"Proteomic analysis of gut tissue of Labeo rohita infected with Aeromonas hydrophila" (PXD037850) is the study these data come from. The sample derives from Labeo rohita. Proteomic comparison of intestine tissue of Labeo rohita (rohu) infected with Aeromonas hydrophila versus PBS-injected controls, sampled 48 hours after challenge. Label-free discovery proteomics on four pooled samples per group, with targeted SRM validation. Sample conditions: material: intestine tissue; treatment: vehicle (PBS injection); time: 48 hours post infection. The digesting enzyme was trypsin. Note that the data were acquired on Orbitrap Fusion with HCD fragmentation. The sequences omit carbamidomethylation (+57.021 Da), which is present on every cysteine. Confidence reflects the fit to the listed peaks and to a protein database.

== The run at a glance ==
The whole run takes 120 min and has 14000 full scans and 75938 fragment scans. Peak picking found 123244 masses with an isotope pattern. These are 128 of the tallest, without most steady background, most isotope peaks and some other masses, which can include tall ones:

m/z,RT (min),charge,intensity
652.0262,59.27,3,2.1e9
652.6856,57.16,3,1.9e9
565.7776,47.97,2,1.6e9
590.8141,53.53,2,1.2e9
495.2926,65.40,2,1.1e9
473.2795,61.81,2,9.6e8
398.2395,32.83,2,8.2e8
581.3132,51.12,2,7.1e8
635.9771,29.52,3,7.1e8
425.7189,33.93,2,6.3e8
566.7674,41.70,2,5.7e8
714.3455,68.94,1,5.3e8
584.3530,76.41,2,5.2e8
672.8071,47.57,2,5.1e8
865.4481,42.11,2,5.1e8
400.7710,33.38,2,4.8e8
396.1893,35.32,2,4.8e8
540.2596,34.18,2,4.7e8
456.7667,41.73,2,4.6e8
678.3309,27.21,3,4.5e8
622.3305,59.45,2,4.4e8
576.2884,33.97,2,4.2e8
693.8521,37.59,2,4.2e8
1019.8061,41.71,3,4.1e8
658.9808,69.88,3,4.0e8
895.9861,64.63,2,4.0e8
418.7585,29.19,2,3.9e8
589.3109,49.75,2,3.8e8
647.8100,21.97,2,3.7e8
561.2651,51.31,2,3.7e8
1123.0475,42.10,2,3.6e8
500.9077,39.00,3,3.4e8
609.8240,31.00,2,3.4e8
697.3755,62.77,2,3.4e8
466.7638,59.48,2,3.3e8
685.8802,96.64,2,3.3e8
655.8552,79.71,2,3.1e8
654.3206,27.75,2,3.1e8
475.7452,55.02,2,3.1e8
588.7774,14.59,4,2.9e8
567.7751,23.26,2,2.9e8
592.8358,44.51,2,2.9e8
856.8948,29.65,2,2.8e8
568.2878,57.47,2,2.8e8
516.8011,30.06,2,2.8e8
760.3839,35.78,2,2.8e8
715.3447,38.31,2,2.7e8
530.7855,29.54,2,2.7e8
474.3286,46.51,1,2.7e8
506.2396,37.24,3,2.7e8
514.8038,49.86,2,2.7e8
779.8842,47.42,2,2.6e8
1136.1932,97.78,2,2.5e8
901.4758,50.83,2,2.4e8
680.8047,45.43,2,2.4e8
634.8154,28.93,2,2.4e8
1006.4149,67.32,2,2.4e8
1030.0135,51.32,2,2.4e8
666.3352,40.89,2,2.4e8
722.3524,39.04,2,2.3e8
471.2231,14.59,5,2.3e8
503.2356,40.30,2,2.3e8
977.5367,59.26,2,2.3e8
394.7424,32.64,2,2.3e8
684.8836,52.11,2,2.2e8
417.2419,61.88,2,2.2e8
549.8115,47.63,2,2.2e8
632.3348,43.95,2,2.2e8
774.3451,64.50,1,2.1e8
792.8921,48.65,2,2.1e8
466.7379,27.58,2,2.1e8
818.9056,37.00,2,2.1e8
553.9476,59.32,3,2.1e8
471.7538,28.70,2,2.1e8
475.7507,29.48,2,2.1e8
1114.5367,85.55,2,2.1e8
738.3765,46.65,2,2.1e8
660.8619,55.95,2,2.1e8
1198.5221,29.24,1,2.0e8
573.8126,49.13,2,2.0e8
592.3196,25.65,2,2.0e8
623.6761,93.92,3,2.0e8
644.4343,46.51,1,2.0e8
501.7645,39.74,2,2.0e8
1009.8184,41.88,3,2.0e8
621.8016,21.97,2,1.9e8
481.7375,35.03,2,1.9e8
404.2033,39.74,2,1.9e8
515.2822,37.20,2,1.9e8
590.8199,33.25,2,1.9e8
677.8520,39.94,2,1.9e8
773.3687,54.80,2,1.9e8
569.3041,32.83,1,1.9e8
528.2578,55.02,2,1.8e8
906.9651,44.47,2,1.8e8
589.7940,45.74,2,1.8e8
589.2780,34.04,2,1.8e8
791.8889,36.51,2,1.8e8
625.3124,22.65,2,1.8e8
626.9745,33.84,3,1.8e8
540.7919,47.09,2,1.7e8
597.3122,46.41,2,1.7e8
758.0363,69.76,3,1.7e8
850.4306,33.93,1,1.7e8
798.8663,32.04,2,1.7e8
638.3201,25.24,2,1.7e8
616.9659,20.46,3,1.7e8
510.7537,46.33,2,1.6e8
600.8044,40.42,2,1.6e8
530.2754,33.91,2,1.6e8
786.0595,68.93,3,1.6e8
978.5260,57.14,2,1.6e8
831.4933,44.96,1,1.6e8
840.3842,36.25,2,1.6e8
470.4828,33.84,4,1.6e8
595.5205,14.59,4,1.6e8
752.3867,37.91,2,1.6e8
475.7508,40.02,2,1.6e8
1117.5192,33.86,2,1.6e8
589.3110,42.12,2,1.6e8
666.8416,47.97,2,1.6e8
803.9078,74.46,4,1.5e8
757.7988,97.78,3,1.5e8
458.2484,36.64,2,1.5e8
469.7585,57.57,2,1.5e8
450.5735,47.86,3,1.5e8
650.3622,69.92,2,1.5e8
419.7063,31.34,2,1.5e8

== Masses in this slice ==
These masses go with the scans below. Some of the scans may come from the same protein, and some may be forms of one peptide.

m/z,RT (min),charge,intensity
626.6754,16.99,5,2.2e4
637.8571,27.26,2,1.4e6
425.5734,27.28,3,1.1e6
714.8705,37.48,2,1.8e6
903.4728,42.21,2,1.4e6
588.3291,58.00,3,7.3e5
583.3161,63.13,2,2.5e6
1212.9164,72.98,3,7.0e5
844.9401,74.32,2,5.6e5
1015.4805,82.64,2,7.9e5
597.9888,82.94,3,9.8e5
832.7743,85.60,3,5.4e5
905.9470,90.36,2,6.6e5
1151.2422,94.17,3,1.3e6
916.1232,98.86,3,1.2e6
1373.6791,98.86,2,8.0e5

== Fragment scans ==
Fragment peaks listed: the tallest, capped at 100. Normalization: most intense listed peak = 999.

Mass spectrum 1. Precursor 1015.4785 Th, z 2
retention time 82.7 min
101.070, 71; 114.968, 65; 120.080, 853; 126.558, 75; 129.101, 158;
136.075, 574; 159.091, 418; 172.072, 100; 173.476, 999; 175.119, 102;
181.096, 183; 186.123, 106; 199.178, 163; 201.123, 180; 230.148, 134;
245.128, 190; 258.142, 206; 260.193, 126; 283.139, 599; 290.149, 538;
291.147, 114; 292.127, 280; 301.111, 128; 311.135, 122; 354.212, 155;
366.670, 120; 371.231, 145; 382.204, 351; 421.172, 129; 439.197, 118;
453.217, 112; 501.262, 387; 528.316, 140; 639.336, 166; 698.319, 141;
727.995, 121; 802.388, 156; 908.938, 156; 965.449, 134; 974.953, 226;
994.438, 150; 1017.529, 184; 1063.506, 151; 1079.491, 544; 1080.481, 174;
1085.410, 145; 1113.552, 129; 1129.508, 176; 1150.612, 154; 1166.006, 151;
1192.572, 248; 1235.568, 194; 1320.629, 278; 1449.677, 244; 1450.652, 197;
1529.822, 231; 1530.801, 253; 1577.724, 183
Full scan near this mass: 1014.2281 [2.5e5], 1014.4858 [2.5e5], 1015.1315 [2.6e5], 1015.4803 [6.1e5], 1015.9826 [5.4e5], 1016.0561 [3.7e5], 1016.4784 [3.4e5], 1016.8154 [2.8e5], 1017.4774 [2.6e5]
Sequence: AAFYQEQINYYDTYIK (very high)
From: Ras GTPase-activating IQGAP1 (ROHU_004109, A0A498NQN9)
Fragment assignments: Q immonium at 101.070; F immonium at 120.080; y1-H2O at 129.101; Y immonium at 136.075; y2 at 260.193; b3 at 290.149; y5 at 639.336; y6 at 802.388; y7 at 965.449; y8 at 1079.491; y9 at 1192.572; y10 at 1320.629; y11 at 1449.677; y12 at 1577.724

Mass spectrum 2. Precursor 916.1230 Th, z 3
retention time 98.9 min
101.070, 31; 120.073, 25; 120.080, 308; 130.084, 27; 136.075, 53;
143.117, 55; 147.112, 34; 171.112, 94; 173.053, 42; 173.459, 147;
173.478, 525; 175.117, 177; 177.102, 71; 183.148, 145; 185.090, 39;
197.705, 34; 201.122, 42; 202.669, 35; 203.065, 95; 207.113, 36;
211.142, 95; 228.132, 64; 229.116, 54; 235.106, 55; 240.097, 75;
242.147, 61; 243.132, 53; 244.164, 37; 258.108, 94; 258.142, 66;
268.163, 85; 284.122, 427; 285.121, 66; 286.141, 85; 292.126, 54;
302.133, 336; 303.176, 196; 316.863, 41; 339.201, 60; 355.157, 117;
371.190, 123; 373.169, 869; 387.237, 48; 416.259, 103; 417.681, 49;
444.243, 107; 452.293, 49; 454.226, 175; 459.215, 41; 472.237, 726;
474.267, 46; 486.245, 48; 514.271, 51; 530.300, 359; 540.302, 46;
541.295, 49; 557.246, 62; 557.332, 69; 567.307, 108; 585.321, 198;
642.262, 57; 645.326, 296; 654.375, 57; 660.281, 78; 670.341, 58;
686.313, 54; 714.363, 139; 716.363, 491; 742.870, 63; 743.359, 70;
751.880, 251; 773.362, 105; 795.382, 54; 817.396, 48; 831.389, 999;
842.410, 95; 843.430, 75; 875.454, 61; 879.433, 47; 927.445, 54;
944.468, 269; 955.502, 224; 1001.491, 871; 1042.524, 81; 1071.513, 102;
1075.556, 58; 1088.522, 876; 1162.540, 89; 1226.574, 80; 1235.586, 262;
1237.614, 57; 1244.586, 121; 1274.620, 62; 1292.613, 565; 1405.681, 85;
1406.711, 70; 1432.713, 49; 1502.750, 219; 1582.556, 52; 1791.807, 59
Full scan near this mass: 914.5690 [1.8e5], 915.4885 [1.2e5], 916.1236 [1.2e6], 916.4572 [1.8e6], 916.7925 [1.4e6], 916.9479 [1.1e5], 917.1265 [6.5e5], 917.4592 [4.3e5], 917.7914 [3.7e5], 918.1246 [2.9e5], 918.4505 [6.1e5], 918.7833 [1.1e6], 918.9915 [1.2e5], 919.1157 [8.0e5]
Sequence: DSVAVIEQLSDSPLGFSGLDADNLQR (very high)
From: Ras GTPase-activating IQGAP1 (ROHU_004109, A0A498NQN9)
Fragment assignments: Q immonium at 101.070; F immonium at 120.080; int. VA-CO at 143.117; int. VA at 171.112; y1 at 175.117; int. PL-CO at 183.148; int. SP at 185.090; int. LS at 201.122; b2 at 203.065; int. FS-CO at 207.113; int. PL at 211.142; int. NL at 228.132; int. LD at 229.116; int. FS at 235.106; int. EQ-H2O at 240.097; int. QL at 242.147; int. IE at 243.132; int. EQ at 258.108; int. SVA at 258.142; int. PLG at 268.163; b3-H2O at 284.122; int. GFS at 292.126; b3 at 302.133; y2 at 303.176; b4-H2O at 355.157; int. IEQ at 371.190; b4 at 373.169; y3 at 416.259; a5 at 444.243; b5-H2O at 454.226; b5 at 472.237; y4 at 530.300; b6-H2O at 567.307; b6 at 585.321; y5 at 645.326; b7 at 714.363; y6 at 716.363; y14-H2O^2+ at 742.870; y14-NH3^2+ at 743.359; y14^2+ at 751.880; y7 at 831.389; b8 at 842.410; y8-NH3 at 927.445; y8 at 944.468; b9 at 955.502; y9 at 1001.491; b10 at 1042.524; y10 at 1088.522; b12-H2O at 1226.574; y11 at 1235.586; b12 at 1244.586; y12 at 1292.613; y13 at 1405.681; y14 at 1502.750

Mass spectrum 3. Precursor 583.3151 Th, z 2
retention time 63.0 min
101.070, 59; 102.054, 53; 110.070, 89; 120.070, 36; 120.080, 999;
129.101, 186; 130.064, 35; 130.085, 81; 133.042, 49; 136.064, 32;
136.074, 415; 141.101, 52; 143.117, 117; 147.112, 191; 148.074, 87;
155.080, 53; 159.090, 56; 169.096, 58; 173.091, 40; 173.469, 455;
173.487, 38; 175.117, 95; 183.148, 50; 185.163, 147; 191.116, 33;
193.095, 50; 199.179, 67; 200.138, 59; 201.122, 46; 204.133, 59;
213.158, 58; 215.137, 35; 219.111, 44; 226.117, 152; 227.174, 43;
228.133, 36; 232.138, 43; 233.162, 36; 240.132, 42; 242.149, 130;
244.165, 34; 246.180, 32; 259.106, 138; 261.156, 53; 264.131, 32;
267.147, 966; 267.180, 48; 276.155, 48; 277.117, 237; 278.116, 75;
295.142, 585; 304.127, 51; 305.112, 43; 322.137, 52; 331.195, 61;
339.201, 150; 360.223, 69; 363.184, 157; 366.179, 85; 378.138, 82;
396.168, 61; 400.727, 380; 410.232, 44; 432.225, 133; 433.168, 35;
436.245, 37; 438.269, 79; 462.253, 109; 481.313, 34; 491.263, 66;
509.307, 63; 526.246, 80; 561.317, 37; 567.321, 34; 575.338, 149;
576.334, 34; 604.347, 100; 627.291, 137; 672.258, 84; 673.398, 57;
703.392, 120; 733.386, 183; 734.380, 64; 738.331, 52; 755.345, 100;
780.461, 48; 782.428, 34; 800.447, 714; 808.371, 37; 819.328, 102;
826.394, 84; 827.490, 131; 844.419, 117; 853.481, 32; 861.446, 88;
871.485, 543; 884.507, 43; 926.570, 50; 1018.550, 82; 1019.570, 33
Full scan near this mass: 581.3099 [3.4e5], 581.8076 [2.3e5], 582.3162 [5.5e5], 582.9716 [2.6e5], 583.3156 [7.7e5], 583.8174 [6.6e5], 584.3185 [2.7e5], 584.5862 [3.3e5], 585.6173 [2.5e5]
Sequence: FFAPQLVSEK (very high)
From: Ras GTPase-activating IQGAP1 (ROHU_004109, A0A498NQN9)
Fragment assignments: Q immonium at 101.070; E immonium at 102.054; F immonium at 120.080; y1-H2O at 129.101; y1-NH3 at 130.085; int. AP-CO at 141.101; y1 at 147.112; int. AP at 169.096; int. LV-CO at 185.163; int. FA-CO at 191.116; int. LV at 213.158; int. FA at 219.111; int. PQ at 226.117; int. QL at 242.149; a2 at 267.147; y2 at 276.155; b2 at 295.142; int. PQL at 339.201; y3 at 363.184; b3 at 366.179; y7^2+ at 400.727; y8^2+ at 436.245; int. PQLV at 438.269; y4 at 462.253; y5 at 575.338; y6 at 703.392; y7 at 800.447; y8 at 871.485; y9 at 1018.550

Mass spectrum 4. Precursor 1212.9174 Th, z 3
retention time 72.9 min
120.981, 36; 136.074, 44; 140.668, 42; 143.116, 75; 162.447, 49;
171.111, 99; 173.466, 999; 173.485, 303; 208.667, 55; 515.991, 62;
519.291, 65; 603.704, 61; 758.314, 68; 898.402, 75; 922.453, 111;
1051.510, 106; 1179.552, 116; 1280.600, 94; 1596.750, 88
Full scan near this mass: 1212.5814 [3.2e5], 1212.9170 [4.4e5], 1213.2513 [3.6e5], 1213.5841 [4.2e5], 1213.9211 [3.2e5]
Sequence: AVLPECAHVYQSQLSDLQSTQTEQGTSGTSWVK at M+1 (low)
From: Ras GTPase-activating IQGAP1 (ROHU_004109, A0A498NQN9), if the peptide is right
Fragment assignments: Y immonium at 136.074; a2 at 143.116; b2 at 171.111; y4 at 519.291; y9 at 922.453; y11 at 1179.552; y12 at 1280.600

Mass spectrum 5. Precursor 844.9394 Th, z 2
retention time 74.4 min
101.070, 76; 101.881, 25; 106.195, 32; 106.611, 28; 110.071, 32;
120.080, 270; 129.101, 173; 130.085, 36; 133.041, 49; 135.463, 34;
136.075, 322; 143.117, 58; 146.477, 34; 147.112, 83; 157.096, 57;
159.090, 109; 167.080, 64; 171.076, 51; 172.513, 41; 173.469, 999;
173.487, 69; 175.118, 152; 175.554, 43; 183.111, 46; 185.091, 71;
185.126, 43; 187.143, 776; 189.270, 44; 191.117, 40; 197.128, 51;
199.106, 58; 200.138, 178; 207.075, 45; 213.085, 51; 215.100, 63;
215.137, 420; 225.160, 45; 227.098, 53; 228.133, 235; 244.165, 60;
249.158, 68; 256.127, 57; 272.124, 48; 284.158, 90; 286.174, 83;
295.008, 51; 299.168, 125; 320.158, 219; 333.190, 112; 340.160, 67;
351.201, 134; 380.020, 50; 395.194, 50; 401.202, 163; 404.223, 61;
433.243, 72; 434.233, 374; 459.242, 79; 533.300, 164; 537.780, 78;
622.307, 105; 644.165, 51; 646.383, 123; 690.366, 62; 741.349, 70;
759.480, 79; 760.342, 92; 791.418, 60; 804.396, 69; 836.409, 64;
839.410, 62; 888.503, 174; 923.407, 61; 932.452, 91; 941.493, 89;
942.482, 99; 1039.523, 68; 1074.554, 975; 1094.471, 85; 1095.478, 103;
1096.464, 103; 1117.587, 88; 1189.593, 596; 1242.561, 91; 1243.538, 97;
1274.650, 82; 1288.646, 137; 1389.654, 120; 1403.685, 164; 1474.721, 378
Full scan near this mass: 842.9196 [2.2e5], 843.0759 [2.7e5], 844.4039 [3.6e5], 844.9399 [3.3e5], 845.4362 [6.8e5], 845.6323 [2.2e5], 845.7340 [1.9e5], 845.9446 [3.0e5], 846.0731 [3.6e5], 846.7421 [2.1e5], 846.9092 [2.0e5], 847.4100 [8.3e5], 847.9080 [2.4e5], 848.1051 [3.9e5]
Sequence: TIADVDGEELLVGTTR (very high)
From: Metastasis-associated MTA2-like protein (ROHU_033039, A0A498LCW4)
Fragment assignments: y1 at 175.118; a2 at 187.143; b2-H2O at 197.128; b2 at 215.137; int. VDG at 272.124; b3 at 286.174; b4 at 401.202; y4 at 434.233; y5 at 533.300; y6 at 646.383; precursor-NH3^2+ at 836.409; y8 at 888.503; y11 at 1189.593; y12 at 1288.646; y13 at 1403.685; y14 at 1474.721

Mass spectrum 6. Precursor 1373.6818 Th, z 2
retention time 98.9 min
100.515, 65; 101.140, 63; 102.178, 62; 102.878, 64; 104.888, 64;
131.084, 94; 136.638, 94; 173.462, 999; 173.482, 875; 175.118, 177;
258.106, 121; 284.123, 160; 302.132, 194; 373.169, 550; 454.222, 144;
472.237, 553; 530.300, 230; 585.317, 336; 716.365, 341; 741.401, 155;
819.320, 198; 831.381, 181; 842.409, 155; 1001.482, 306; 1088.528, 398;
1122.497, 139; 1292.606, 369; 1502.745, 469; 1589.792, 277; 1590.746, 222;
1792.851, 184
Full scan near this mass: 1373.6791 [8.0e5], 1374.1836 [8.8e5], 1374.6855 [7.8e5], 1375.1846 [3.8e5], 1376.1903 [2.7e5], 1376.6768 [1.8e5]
Same neutral mass as scan 2, at another charge and at about the same time. Shared peaks include that scan's y1, y4, y6, y7, y9, y10, y12 and y14.
Sequence: DSVAVIEQLSDSPLGFSGLDADNLQR (very high)
From: Ras GTPase-activating IQGAP1 (ROHU_004109, A0A498NQN9)
Fragment assignments: y1 at 175.118; int. EQ at 258.106; b3-H2O at 284.123; b3 at 302.132; b4 at 373.169; b5-H2O at 454.222; b5 at 472.237; y4 at 530.300; b6 at 585.317; y6 at 716.365; y7 at 831.381; b8 at 842.409; y9 at 1001.482; y10 at 1088.528; y12 at 1292.606; y14 at 1502.745; y15 at 1589.792

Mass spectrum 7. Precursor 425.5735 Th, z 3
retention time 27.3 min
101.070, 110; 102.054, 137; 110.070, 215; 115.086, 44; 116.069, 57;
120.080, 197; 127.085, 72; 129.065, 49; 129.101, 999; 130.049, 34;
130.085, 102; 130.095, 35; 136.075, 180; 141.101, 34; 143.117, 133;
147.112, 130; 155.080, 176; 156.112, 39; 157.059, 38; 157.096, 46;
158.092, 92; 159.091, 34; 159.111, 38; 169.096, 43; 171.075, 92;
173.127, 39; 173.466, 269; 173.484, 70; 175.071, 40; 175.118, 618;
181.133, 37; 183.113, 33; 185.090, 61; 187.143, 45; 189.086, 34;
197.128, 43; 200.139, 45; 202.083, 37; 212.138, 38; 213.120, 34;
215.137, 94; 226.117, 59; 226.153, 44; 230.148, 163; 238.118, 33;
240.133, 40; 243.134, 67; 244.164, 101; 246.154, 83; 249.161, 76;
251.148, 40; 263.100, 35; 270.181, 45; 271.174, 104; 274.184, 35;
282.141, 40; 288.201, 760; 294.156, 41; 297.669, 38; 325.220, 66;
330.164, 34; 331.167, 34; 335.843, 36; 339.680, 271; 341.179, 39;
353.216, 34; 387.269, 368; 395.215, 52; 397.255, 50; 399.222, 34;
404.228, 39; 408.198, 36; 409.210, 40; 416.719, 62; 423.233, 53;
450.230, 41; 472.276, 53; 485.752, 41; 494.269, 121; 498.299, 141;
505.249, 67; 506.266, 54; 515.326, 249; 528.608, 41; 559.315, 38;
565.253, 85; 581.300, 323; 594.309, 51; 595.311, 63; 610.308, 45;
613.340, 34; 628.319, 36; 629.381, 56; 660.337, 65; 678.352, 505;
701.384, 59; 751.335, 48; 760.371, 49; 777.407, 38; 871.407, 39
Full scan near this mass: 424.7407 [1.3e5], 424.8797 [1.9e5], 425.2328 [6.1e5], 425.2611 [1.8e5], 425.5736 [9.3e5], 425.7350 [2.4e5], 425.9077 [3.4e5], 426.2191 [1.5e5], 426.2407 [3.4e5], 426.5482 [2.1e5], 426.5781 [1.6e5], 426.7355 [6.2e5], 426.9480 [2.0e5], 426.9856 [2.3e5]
Sequence: TKLESSNQVLR (very high)
From: Ras GTPase-activating IQGAP1 (ROHU_004109, A0A498NQN9)
Fragment assignments: Q immonium at 101.070; E immonium at 102.054; y1-NH3 at 158.092; y1 at 175.118; b2-H2O at 212.138; b2-NH3 at 213.120; b2 at 230.148; y2-NH3 at 271.174; y2 at 288.201; b3-H2O at 325.220; int. LES at 330.164; y3 at 387.269; b4 at 472.276; b9-NH3^2+ at 485.752; y4-NH3 at 498.299; y4 at 515.326; b5 at 559.315; b6-H2O at 628.319; y5 at 629.381; b7 at 760.371; b8-NH3 at 871.407

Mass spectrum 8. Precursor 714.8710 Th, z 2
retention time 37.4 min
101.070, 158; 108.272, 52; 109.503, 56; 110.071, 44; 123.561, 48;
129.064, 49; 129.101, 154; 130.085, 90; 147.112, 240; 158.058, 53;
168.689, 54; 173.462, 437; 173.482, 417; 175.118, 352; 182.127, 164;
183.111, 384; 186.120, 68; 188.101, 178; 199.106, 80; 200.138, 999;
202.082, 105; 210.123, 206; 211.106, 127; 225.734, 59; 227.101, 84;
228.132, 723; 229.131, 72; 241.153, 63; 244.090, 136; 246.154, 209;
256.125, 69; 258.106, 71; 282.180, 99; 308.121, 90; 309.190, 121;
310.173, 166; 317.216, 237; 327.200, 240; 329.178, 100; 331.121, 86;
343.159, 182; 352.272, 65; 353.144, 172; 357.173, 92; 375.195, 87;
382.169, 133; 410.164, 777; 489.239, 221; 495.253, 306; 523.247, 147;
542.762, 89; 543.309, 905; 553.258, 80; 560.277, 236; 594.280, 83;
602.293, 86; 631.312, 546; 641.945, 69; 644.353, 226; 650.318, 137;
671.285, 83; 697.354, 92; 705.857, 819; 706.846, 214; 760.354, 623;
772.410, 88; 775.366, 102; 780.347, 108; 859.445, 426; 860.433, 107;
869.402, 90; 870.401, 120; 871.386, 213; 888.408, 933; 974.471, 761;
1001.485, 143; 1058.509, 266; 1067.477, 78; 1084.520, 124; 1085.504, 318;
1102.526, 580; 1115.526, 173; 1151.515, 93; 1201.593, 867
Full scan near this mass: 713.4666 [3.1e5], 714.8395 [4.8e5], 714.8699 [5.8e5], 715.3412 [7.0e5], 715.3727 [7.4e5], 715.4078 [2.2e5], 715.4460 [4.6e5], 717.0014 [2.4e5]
Sequence: QVVQDSQTPEGLK (very high)
From: Ras GTPase-activating IQGAP1 (ROHU_004109, A0A498NQN9)
Fragment assignments: a1 at 101.070; y1-H2O at 129.101; y1-NH3 at 130.085; y1 at 147.112; int. TP at 199.106; a2 at 200.138; b2-H2O at 210.123; b2-NH3 at 211.106; int. PE at 227.101; b2 at 228.132; int. QD at 244.090; b3-H2O at 309.190; b3-NH3 at 310.173; y3 at 317.216; b3 at 327.200; int. QDS at 331.121; int. VQD at 343.159; y10-H2O^2+ at 542.762; y5 at 543.309; b5-NH3 at 553.258; y6 at 644.353; precursor-H2O^2+ at 705.857; y7 at 772.410; y8 at 859.445; y9 at 974.471; y10-H2O at 1084.520; y10-NH3 at 1085.504; y10 at 1102.526; b11-H2O at 1151.515; y11 at 1201.593

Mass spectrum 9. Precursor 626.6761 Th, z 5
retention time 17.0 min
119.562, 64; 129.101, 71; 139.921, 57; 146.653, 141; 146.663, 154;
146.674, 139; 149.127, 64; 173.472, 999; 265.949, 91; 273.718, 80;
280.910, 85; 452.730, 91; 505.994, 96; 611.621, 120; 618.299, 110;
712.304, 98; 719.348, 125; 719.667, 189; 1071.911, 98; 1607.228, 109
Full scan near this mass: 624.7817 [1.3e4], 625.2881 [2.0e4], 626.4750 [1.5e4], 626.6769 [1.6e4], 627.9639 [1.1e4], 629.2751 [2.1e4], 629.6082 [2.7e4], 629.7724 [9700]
Sequence: no peptide assigned

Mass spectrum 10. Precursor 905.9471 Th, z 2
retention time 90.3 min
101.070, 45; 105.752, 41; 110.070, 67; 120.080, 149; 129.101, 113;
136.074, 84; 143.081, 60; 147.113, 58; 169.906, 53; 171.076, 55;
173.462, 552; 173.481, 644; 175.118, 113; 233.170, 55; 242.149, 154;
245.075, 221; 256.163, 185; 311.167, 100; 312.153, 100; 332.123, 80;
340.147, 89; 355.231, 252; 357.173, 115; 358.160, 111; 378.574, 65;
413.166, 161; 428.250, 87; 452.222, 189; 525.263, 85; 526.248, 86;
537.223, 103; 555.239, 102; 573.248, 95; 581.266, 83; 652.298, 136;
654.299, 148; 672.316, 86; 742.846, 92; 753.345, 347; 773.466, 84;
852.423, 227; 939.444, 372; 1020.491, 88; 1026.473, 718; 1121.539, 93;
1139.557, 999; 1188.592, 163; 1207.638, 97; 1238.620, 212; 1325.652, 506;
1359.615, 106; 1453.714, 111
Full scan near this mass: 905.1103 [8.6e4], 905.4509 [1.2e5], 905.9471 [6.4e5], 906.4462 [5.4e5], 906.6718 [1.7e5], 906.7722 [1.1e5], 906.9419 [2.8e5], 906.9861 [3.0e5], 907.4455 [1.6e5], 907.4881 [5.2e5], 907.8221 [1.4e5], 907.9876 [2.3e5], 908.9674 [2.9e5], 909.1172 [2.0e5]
Sequence: EDIQSVLSSVTAEYNR (very high)
From: Ras GTPase-activating IQGAP1 (ROHU_004109, A0A498NQN9)
Fragment assignments: Q immonium at 101.070; Y immonium at 136.074; y1 at 175.118; int. IQ at 242.149; b2 at 245.075; b3-H2O at 340.147; int. DIQ at 357.173; b3 at 358.160; int. IQSV at 428.250; y3 at 452.222; b5-H2O at 555.239; b5 at 573.248; y4 at 581.266; y5 at 652.298; b6-H2O at 654.299; b6 at 672.316; y6 at 753.345; y7 at 852.423; y8 at 939.444; y9 at 1026.473; y10-H2O at 1121.539; y10 at 1139.557; y11 at 1238.620; y12 at 1325.652; y13 at 1453.714

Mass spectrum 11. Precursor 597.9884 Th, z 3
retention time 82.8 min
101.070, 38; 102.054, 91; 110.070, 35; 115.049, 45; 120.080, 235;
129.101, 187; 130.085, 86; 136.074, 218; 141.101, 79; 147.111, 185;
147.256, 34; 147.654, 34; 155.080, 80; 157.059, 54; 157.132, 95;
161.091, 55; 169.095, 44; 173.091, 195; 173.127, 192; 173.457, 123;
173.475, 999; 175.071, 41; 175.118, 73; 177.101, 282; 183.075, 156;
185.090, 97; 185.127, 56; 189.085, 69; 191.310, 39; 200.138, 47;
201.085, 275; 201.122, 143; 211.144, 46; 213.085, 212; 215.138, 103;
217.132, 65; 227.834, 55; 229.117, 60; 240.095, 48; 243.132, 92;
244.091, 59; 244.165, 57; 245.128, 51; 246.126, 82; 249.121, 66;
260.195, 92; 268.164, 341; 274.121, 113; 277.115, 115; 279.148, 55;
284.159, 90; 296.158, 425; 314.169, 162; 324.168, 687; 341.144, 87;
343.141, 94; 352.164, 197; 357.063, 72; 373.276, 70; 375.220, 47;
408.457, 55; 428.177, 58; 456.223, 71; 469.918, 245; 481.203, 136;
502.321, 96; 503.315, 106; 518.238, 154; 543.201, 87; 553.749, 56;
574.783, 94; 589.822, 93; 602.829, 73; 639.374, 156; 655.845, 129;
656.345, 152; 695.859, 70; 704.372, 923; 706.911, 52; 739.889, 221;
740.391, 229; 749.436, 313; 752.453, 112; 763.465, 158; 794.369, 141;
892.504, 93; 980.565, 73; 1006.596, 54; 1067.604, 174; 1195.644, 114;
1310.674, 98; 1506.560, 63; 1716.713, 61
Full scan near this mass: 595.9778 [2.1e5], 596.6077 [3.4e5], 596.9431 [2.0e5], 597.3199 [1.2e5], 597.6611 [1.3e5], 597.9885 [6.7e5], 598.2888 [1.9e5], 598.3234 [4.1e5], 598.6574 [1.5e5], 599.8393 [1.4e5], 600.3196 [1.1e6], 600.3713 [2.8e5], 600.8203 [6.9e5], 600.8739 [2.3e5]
Sequence: EAIAPDQSDLLHELLK (very high)
From: Ras GTPase-activating IQGAP1 (ROHU_004109, A0A498NQN9)
Fragment assignments: Q immonium at 101.070; a1 at 102.054; H immonium at 110.070; y1-H2O at 129.101; y1-NH3 at 130.085; y1 at 147.111; a2 at 173.091; b2-H2O at 183.075; b2 at 201.085; y2 at 260.195; b3-H2O at 296.158; b3 at 314.169; int. PDQ at 341.144; y3 at 373.276; y4 at 502.321; int. PDQSD at 543.201; y10-NH3^2+ at 589.822; y5 at 639.374; y11^2+ at 655.845; y11^2+ M+1 at 656.345; y12-NH3^2+ at 695.859; y12^2+ at 704.372; y13^2+ at 739.889; y13^2+ M+1 at 740.391; y6 at 752.453; b8-H2O at 794.369; y8 at 980.565; y9 at 1067.604; y10 at 1195.644; y11 at 1310.674

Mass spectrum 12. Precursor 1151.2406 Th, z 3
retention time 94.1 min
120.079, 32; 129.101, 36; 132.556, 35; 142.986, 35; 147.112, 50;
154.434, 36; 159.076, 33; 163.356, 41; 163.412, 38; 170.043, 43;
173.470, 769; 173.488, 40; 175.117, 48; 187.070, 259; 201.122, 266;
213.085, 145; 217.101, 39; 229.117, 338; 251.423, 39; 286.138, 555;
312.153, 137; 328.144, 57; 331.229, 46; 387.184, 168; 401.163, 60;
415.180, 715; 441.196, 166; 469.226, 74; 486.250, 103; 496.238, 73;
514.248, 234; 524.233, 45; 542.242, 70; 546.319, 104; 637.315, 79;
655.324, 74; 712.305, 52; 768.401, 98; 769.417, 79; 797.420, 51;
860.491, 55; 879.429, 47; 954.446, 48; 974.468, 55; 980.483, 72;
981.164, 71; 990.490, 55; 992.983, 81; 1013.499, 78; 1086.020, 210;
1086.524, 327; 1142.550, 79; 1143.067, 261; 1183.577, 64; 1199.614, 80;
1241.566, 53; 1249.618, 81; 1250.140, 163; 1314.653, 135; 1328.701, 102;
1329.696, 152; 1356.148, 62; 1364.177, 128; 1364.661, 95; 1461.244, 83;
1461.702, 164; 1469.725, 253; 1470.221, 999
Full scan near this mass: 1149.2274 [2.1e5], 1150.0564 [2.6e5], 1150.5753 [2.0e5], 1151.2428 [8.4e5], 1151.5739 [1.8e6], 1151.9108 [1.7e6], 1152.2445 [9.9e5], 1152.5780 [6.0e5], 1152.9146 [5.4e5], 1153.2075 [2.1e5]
Sequence: DLGEVPDVETLLGEGAVDANEPNKENSLSQLAK (high)
From: Ras GTPase-activating IQGAP1 (ROHU_004109, A0A498NQN9)
Fragment assignments: y1-H2O at 129.101; y1 at 147.112; a2 at 201.122; b2 at 229.117; b3 at 286.138; int. VPD at 312.153; y3 at 331.229; a4 at 387.184; b4 at 415.180; int. EVPD at 441.196; y9-H2O^2+ at 486.250; b5-H2O at 496.238; b5 at 514.248; int. PDVET at 542.242; y5 at 546.319; int. PDVETL at 655.324; y8 at 860.491; y16^2+ at 879.429; b9 at 954.446; y19^2+ at 992.983; y21^2+ at 1086.020; y21^2+ M+1 at 1086.524; y22^2+ at 1142.550; y24^2+ at 1249.618; y12 at 1328.701; y12 M+1 at 1329.696; y28^2+ at 1469.725

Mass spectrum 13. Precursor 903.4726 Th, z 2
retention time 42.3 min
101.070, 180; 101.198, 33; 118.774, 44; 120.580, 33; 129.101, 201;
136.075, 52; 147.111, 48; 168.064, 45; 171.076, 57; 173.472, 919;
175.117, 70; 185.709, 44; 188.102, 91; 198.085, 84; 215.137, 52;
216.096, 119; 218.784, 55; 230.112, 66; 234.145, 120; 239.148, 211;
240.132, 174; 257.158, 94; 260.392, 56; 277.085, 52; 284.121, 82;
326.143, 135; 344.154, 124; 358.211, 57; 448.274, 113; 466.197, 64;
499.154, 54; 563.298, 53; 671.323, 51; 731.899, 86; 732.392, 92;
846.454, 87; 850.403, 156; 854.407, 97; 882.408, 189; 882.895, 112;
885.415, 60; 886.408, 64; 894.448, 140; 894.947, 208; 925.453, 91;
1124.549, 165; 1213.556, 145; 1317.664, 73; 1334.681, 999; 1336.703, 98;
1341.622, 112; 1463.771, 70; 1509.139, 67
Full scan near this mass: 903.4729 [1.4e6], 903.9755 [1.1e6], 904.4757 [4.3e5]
Sequence: NTQKPLAQAYQDTLSK (very high)
From: Ras GTPase-activating IQGAP1 (ROHU_004109, A0A498NQN9)
Fragment assignments: Q immonium at 101.070; y1-H2O at 129.101; Y immonium at 136.075; y1 at 147.111; a2 at 188.102; b2-H2O at 198.085; int. TL at 215.137; b2 at 216.096; int. TQ at 230.112; y2 at 234.145; int. QK at 257.158; b3-H2O at 326.143; b3 at 344.154; y4 at 448.274; y5 at 563.298; b12-NH3^2+ at 671.323; y13^2+ at 731.899; y15^2+ at 846.454; y7 at 854.407; precursor-NH3^2+ at 894.947; y8 at 925.453; y10 at 1124.549; y12-NH3 at 1317.664; y12 at 1334.681; b12-NH3 at 1341.622

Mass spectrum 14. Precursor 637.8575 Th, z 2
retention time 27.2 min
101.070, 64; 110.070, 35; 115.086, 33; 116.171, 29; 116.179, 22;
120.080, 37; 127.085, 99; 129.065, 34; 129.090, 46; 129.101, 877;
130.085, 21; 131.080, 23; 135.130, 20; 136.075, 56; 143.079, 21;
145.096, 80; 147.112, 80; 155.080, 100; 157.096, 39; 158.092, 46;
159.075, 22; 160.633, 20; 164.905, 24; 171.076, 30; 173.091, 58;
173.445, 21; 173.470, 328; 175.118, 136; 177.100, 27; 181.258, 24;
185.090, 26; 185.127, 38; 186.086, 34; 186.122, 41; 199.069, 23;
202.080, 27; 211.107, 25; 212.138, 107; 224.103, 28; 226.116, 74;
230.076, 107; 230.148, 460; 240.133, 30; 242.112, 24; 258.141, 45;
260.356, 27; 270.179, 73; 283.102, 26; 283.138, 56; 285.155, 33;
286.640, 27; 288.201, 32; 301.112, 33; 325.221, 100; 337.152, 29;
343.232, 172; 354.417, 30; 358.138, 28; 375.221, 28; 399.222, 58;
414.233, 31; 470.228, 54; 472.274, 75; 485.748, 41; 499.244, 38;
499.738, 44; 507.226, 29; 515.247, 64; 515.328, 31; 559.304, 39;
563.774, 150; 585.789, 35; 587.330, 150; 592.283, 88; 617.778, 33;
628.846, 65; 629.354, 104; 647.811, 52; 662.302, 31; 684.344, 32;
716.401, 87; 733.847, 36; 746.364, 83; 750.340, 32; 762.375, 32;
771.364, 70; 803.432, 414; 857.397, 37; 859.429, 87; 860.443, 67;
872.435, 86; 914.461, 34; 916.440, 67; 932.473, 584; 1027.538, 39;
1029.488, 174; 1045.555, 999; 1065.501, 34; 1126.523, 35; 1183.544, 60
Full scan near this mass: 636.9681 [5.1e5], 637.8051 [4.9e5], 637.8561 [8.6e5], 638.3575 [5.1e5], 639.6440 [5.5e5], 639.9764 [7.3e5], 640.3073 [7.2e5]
Same neutral mass as scan 7, at another charge and at about the same time. Recurring here: scan 7's b2, b4, b5, y1, y2 and y4.
Sequence: TKLESSNQVLR (very high)
From: Ras GTPase-activating IQGAP1 (ROHU_004109, A0A498NQN9)
Fragment assignments: Q immonium at 101.070; y1-NH3 at 158.092; y1 at 175.118; int. SN at 202.080; b2-H2O at 212.138; b2 at 230.148; y2 at 288.201; b3-H2O at 325.221; b3 at 343.232; b4 at 472.274; b9-NH3^2+ at 485.748; y4 at 515.328; b5 at 559.304; y10^2+ at 587.330; precursor-H2O^2+ at 628.846; y6 at 716.401; y7 at 803.432; y8-H2O at 914.461; y8 at 932.473; y9-H2O at 1027.538; y9 at 1045.555

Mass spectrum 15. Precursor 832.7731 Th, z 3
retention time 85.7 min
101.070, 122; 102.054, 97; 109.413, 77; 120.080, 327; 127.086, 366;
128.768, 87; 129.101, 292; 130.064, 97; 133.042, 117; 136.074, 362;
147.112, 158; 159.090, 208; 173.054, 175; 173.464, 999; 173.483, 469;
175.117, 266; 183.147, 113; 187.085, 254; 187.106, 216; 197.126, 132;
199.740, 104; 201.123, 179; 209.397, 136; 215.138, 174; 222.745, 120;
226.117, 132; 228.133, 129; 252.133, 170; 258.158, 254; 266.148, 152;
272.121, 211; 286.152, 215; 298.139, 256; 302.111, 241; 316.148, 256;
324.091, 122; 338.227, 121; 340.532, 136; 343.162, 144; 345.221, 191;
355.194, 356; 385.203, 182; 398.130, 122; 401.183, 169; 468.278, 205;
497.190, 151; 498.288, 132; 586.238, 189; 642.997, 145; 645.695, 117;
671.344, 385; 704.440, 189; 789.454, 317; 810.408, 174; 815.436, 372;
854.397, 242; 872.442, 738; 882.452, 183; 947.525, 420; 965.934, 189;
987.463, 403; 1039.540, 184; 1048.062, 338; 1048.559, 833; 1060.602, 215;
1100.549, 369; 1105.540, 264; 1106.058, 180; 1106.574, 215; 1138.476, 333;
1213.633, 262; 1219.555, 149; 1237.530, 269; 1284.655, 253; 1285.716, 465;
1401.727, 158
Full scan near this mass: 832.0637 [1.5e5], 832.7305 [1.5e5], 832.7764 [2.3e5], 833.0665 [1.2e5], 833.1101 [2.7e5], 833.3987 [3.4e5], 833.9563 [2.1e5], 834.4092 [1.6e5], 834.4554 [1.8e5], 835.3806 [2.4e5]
Sequence: VWDPNNQLKDPQIDQFLVVAR at M+1 (moderate); VWDPN(+0.98)NQLKDPQIDQFLVVAR (very low); VWDPNN(+0.98)QLKDPQIDQFLVVAR (very low)
From: Metastasis-associated MTA2-like protein (ROHU_033039, A0A498LCW4)
Fragment assignments for the first candidate: Q immonium at 101.070; F immonium at 120.080; W immonium at 159.090; y1 at 175.117; a2 at 258.158; b2 at 286.152; y3 at 345.221; b3 at 401.183; y6 at 704.440; y8 at 947.525; y18-NH3^2+ at 1039.540; y18^2+ at 1048.062; y18^2+ M+1 at 1048.559; y9 at 1060.602; y11 at 1285.716

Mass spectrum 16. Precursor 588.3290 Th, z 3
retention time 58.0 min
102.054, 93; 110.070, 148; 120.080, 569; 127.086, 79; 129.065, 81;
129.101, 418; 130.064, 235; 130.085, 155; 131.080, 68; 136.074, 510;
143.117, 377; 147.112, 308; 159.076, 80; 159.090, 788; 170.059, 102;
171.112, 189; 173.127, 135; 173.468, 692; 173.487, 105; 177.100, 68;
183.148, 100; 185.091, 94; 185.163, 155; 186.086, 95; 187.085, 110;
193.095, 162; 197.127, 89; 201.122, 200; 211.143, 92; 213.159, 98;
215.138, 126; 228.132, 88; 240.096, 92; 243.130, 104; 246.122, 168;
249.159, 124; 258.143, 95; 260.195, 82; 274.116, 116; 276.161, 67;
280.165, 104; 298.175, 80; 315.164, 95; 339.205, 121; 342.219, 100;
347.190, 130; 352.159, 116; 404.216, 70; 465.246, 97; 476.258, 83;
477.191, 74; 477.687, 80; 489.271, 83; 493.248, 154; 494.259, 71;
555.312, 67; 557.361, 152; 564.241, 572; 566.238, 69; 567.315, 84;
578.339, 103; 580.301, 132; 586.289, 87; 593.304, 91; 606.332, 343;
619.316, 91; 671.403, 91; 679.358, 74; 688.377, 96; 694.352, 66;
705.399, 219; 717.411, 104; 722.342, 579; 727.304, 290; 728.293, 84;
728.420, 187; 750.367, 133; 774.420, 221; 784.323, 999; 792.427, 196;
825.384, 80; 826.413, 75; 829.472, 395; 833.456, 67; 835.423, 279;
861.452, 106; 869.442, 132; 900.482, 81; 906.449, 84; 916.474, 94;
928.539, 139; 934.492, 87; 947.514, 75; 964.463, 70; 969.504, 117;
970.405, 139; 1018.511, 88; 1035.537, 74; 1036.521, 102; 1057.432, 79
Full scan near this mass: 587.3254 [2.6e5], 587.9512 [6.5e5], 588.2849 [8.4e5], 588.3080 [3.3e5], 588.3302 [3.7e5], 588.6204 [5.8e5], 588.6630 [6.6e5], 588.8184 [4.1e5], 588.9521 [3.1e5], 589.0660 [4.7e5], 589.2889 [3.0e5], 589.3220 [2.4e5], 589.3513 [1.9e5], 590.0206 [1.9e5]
Sequence: VDHIQEIVTGNPTVIK (very high)
From: Ras GTPase-activating IQGAP1 (ROHU_004109, A0A498NQN9)
Fragment assignments: E immonium at 102.054; H immonium at 110.070; y1-H2O at 129.101; y1-NH3 at 130.085; y1 at 147.112; y2 at 260.195; b3 at 352.159; b4 at 465.246; y5 at 557.361; b5 at 593.304; y6 at 671.403; a6 at 694.352; b6 at 722.342; y7 at 728.420; y8 at 829.472; b7 at 835.423; b8-H2O at 916.474; y9 at 928.539; b8 at 934.492; b9-NH3 at 1018.511; b9 at 1035.537
Likely also present: GQLHGIVSWGYGCAEK [z=3] - b2 at 186.086; y3 at 347.190; b5 at 493.248; y5 at 564.241; b6 at 606.332; b7 at 705.399; y6 at 727.304; y7 at 784.323; b8 at 792.427; y8 at 970.405; y9 at 1057.432

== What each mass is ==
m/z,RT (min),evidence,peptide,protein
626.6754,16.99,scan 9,unknown,-
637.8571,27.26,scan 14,TKLESSNQVLR,Ras GTPase-activating IQGAP1 (A0A498NQN9)
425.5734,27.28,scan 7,TKLESSNQVLR,Ras GTPase-activating IQGAP1 (A0A498NQN9)
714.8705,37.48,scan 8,QVVQDSQTPEGLK,Ras GTPase-activating IQGAP1 (A0A498NQN9)
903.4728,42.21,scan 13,NTQKPLAQAYQDTLSK,Ras GTPase-activating IQGAP1 (A0A498NQN9)
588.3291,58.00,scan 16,VDHIQEIVTGNPTVIK,Ras GTPase-activating IQGAP1 (A0A498NQN9)
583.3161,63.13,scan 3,FFAPQLVSEK,Ras GTPase-activating IQGAP1 (A0A498NQN9)
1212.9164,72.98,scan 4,AVLPECAHVYQSQLSDLQSTQTEQGTSGTSWVK at M+1 (uncertain),"Ras GTPase-activating IQGAP1 (A0A498NQN9), if the peptide is right"
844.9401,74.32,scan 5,TIADVDGEELLVGTTR,Metastasis-associated MTA2-like protein (A0A498LCW4)
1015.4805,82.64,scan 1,AAFYQEQINYYDTYIK,Ras GTPase-activating IQGAP1 (A0A498NQN9)
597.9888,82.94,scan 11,EAIAPDQSDLLHELLK,Ras GTPase-activating IQGAP1 (A0A498NQN9)
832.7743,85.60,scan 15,VWDPNNQLKDPQIDQFLVVAR at M+1 (uncertain),Metastasis-associated MTA2-like protein (A0A498LCW4)
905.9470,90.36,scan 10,EDIQSVLSSVTAEYNR,Ras GTPase-activating IQGAP1 (A0A498NQN9)
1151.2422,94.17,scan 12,DLGEVPDVETLLGEGAVDANEPNKENSLSQLAK,Ras GTPase-activating IQGAP1 (A0A498NQN9)
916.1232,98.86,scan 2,DSVAVIEQLSDSPLGFSGLDADNLQR,Ras GTPase-activating IQGAP1 (A0A498NQN9)
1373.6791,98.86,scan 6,DSVAVIEQLSDSPLGFSGLDADNLQR,Ras GTPase-activating IQGAP1 (A0A498NQN9)

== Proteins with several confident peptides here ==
- Scans 1, 2, 3, 6, 7, 8, 10, 11, 12, 13, 14 and 16: 10 peptides of Ras GTPase-activating IQGAP1 (ROHU_004109, A0A498NQN9). These scans cover residues 81-90, 232-247, 457-482, 709-724, 1023-1038, 1114-1124, 1299-1347, 1414-1426 and 1504-1519 of its 1649 residues. Scan 4 may belong here too.
- Scans 5 and 15: 2 peptides of Metastasis-associated MTA2-like protein (ROHU_033039, A0A498LCW4). These scans cover residues 302-317 and 751-771 of its 1492 residues.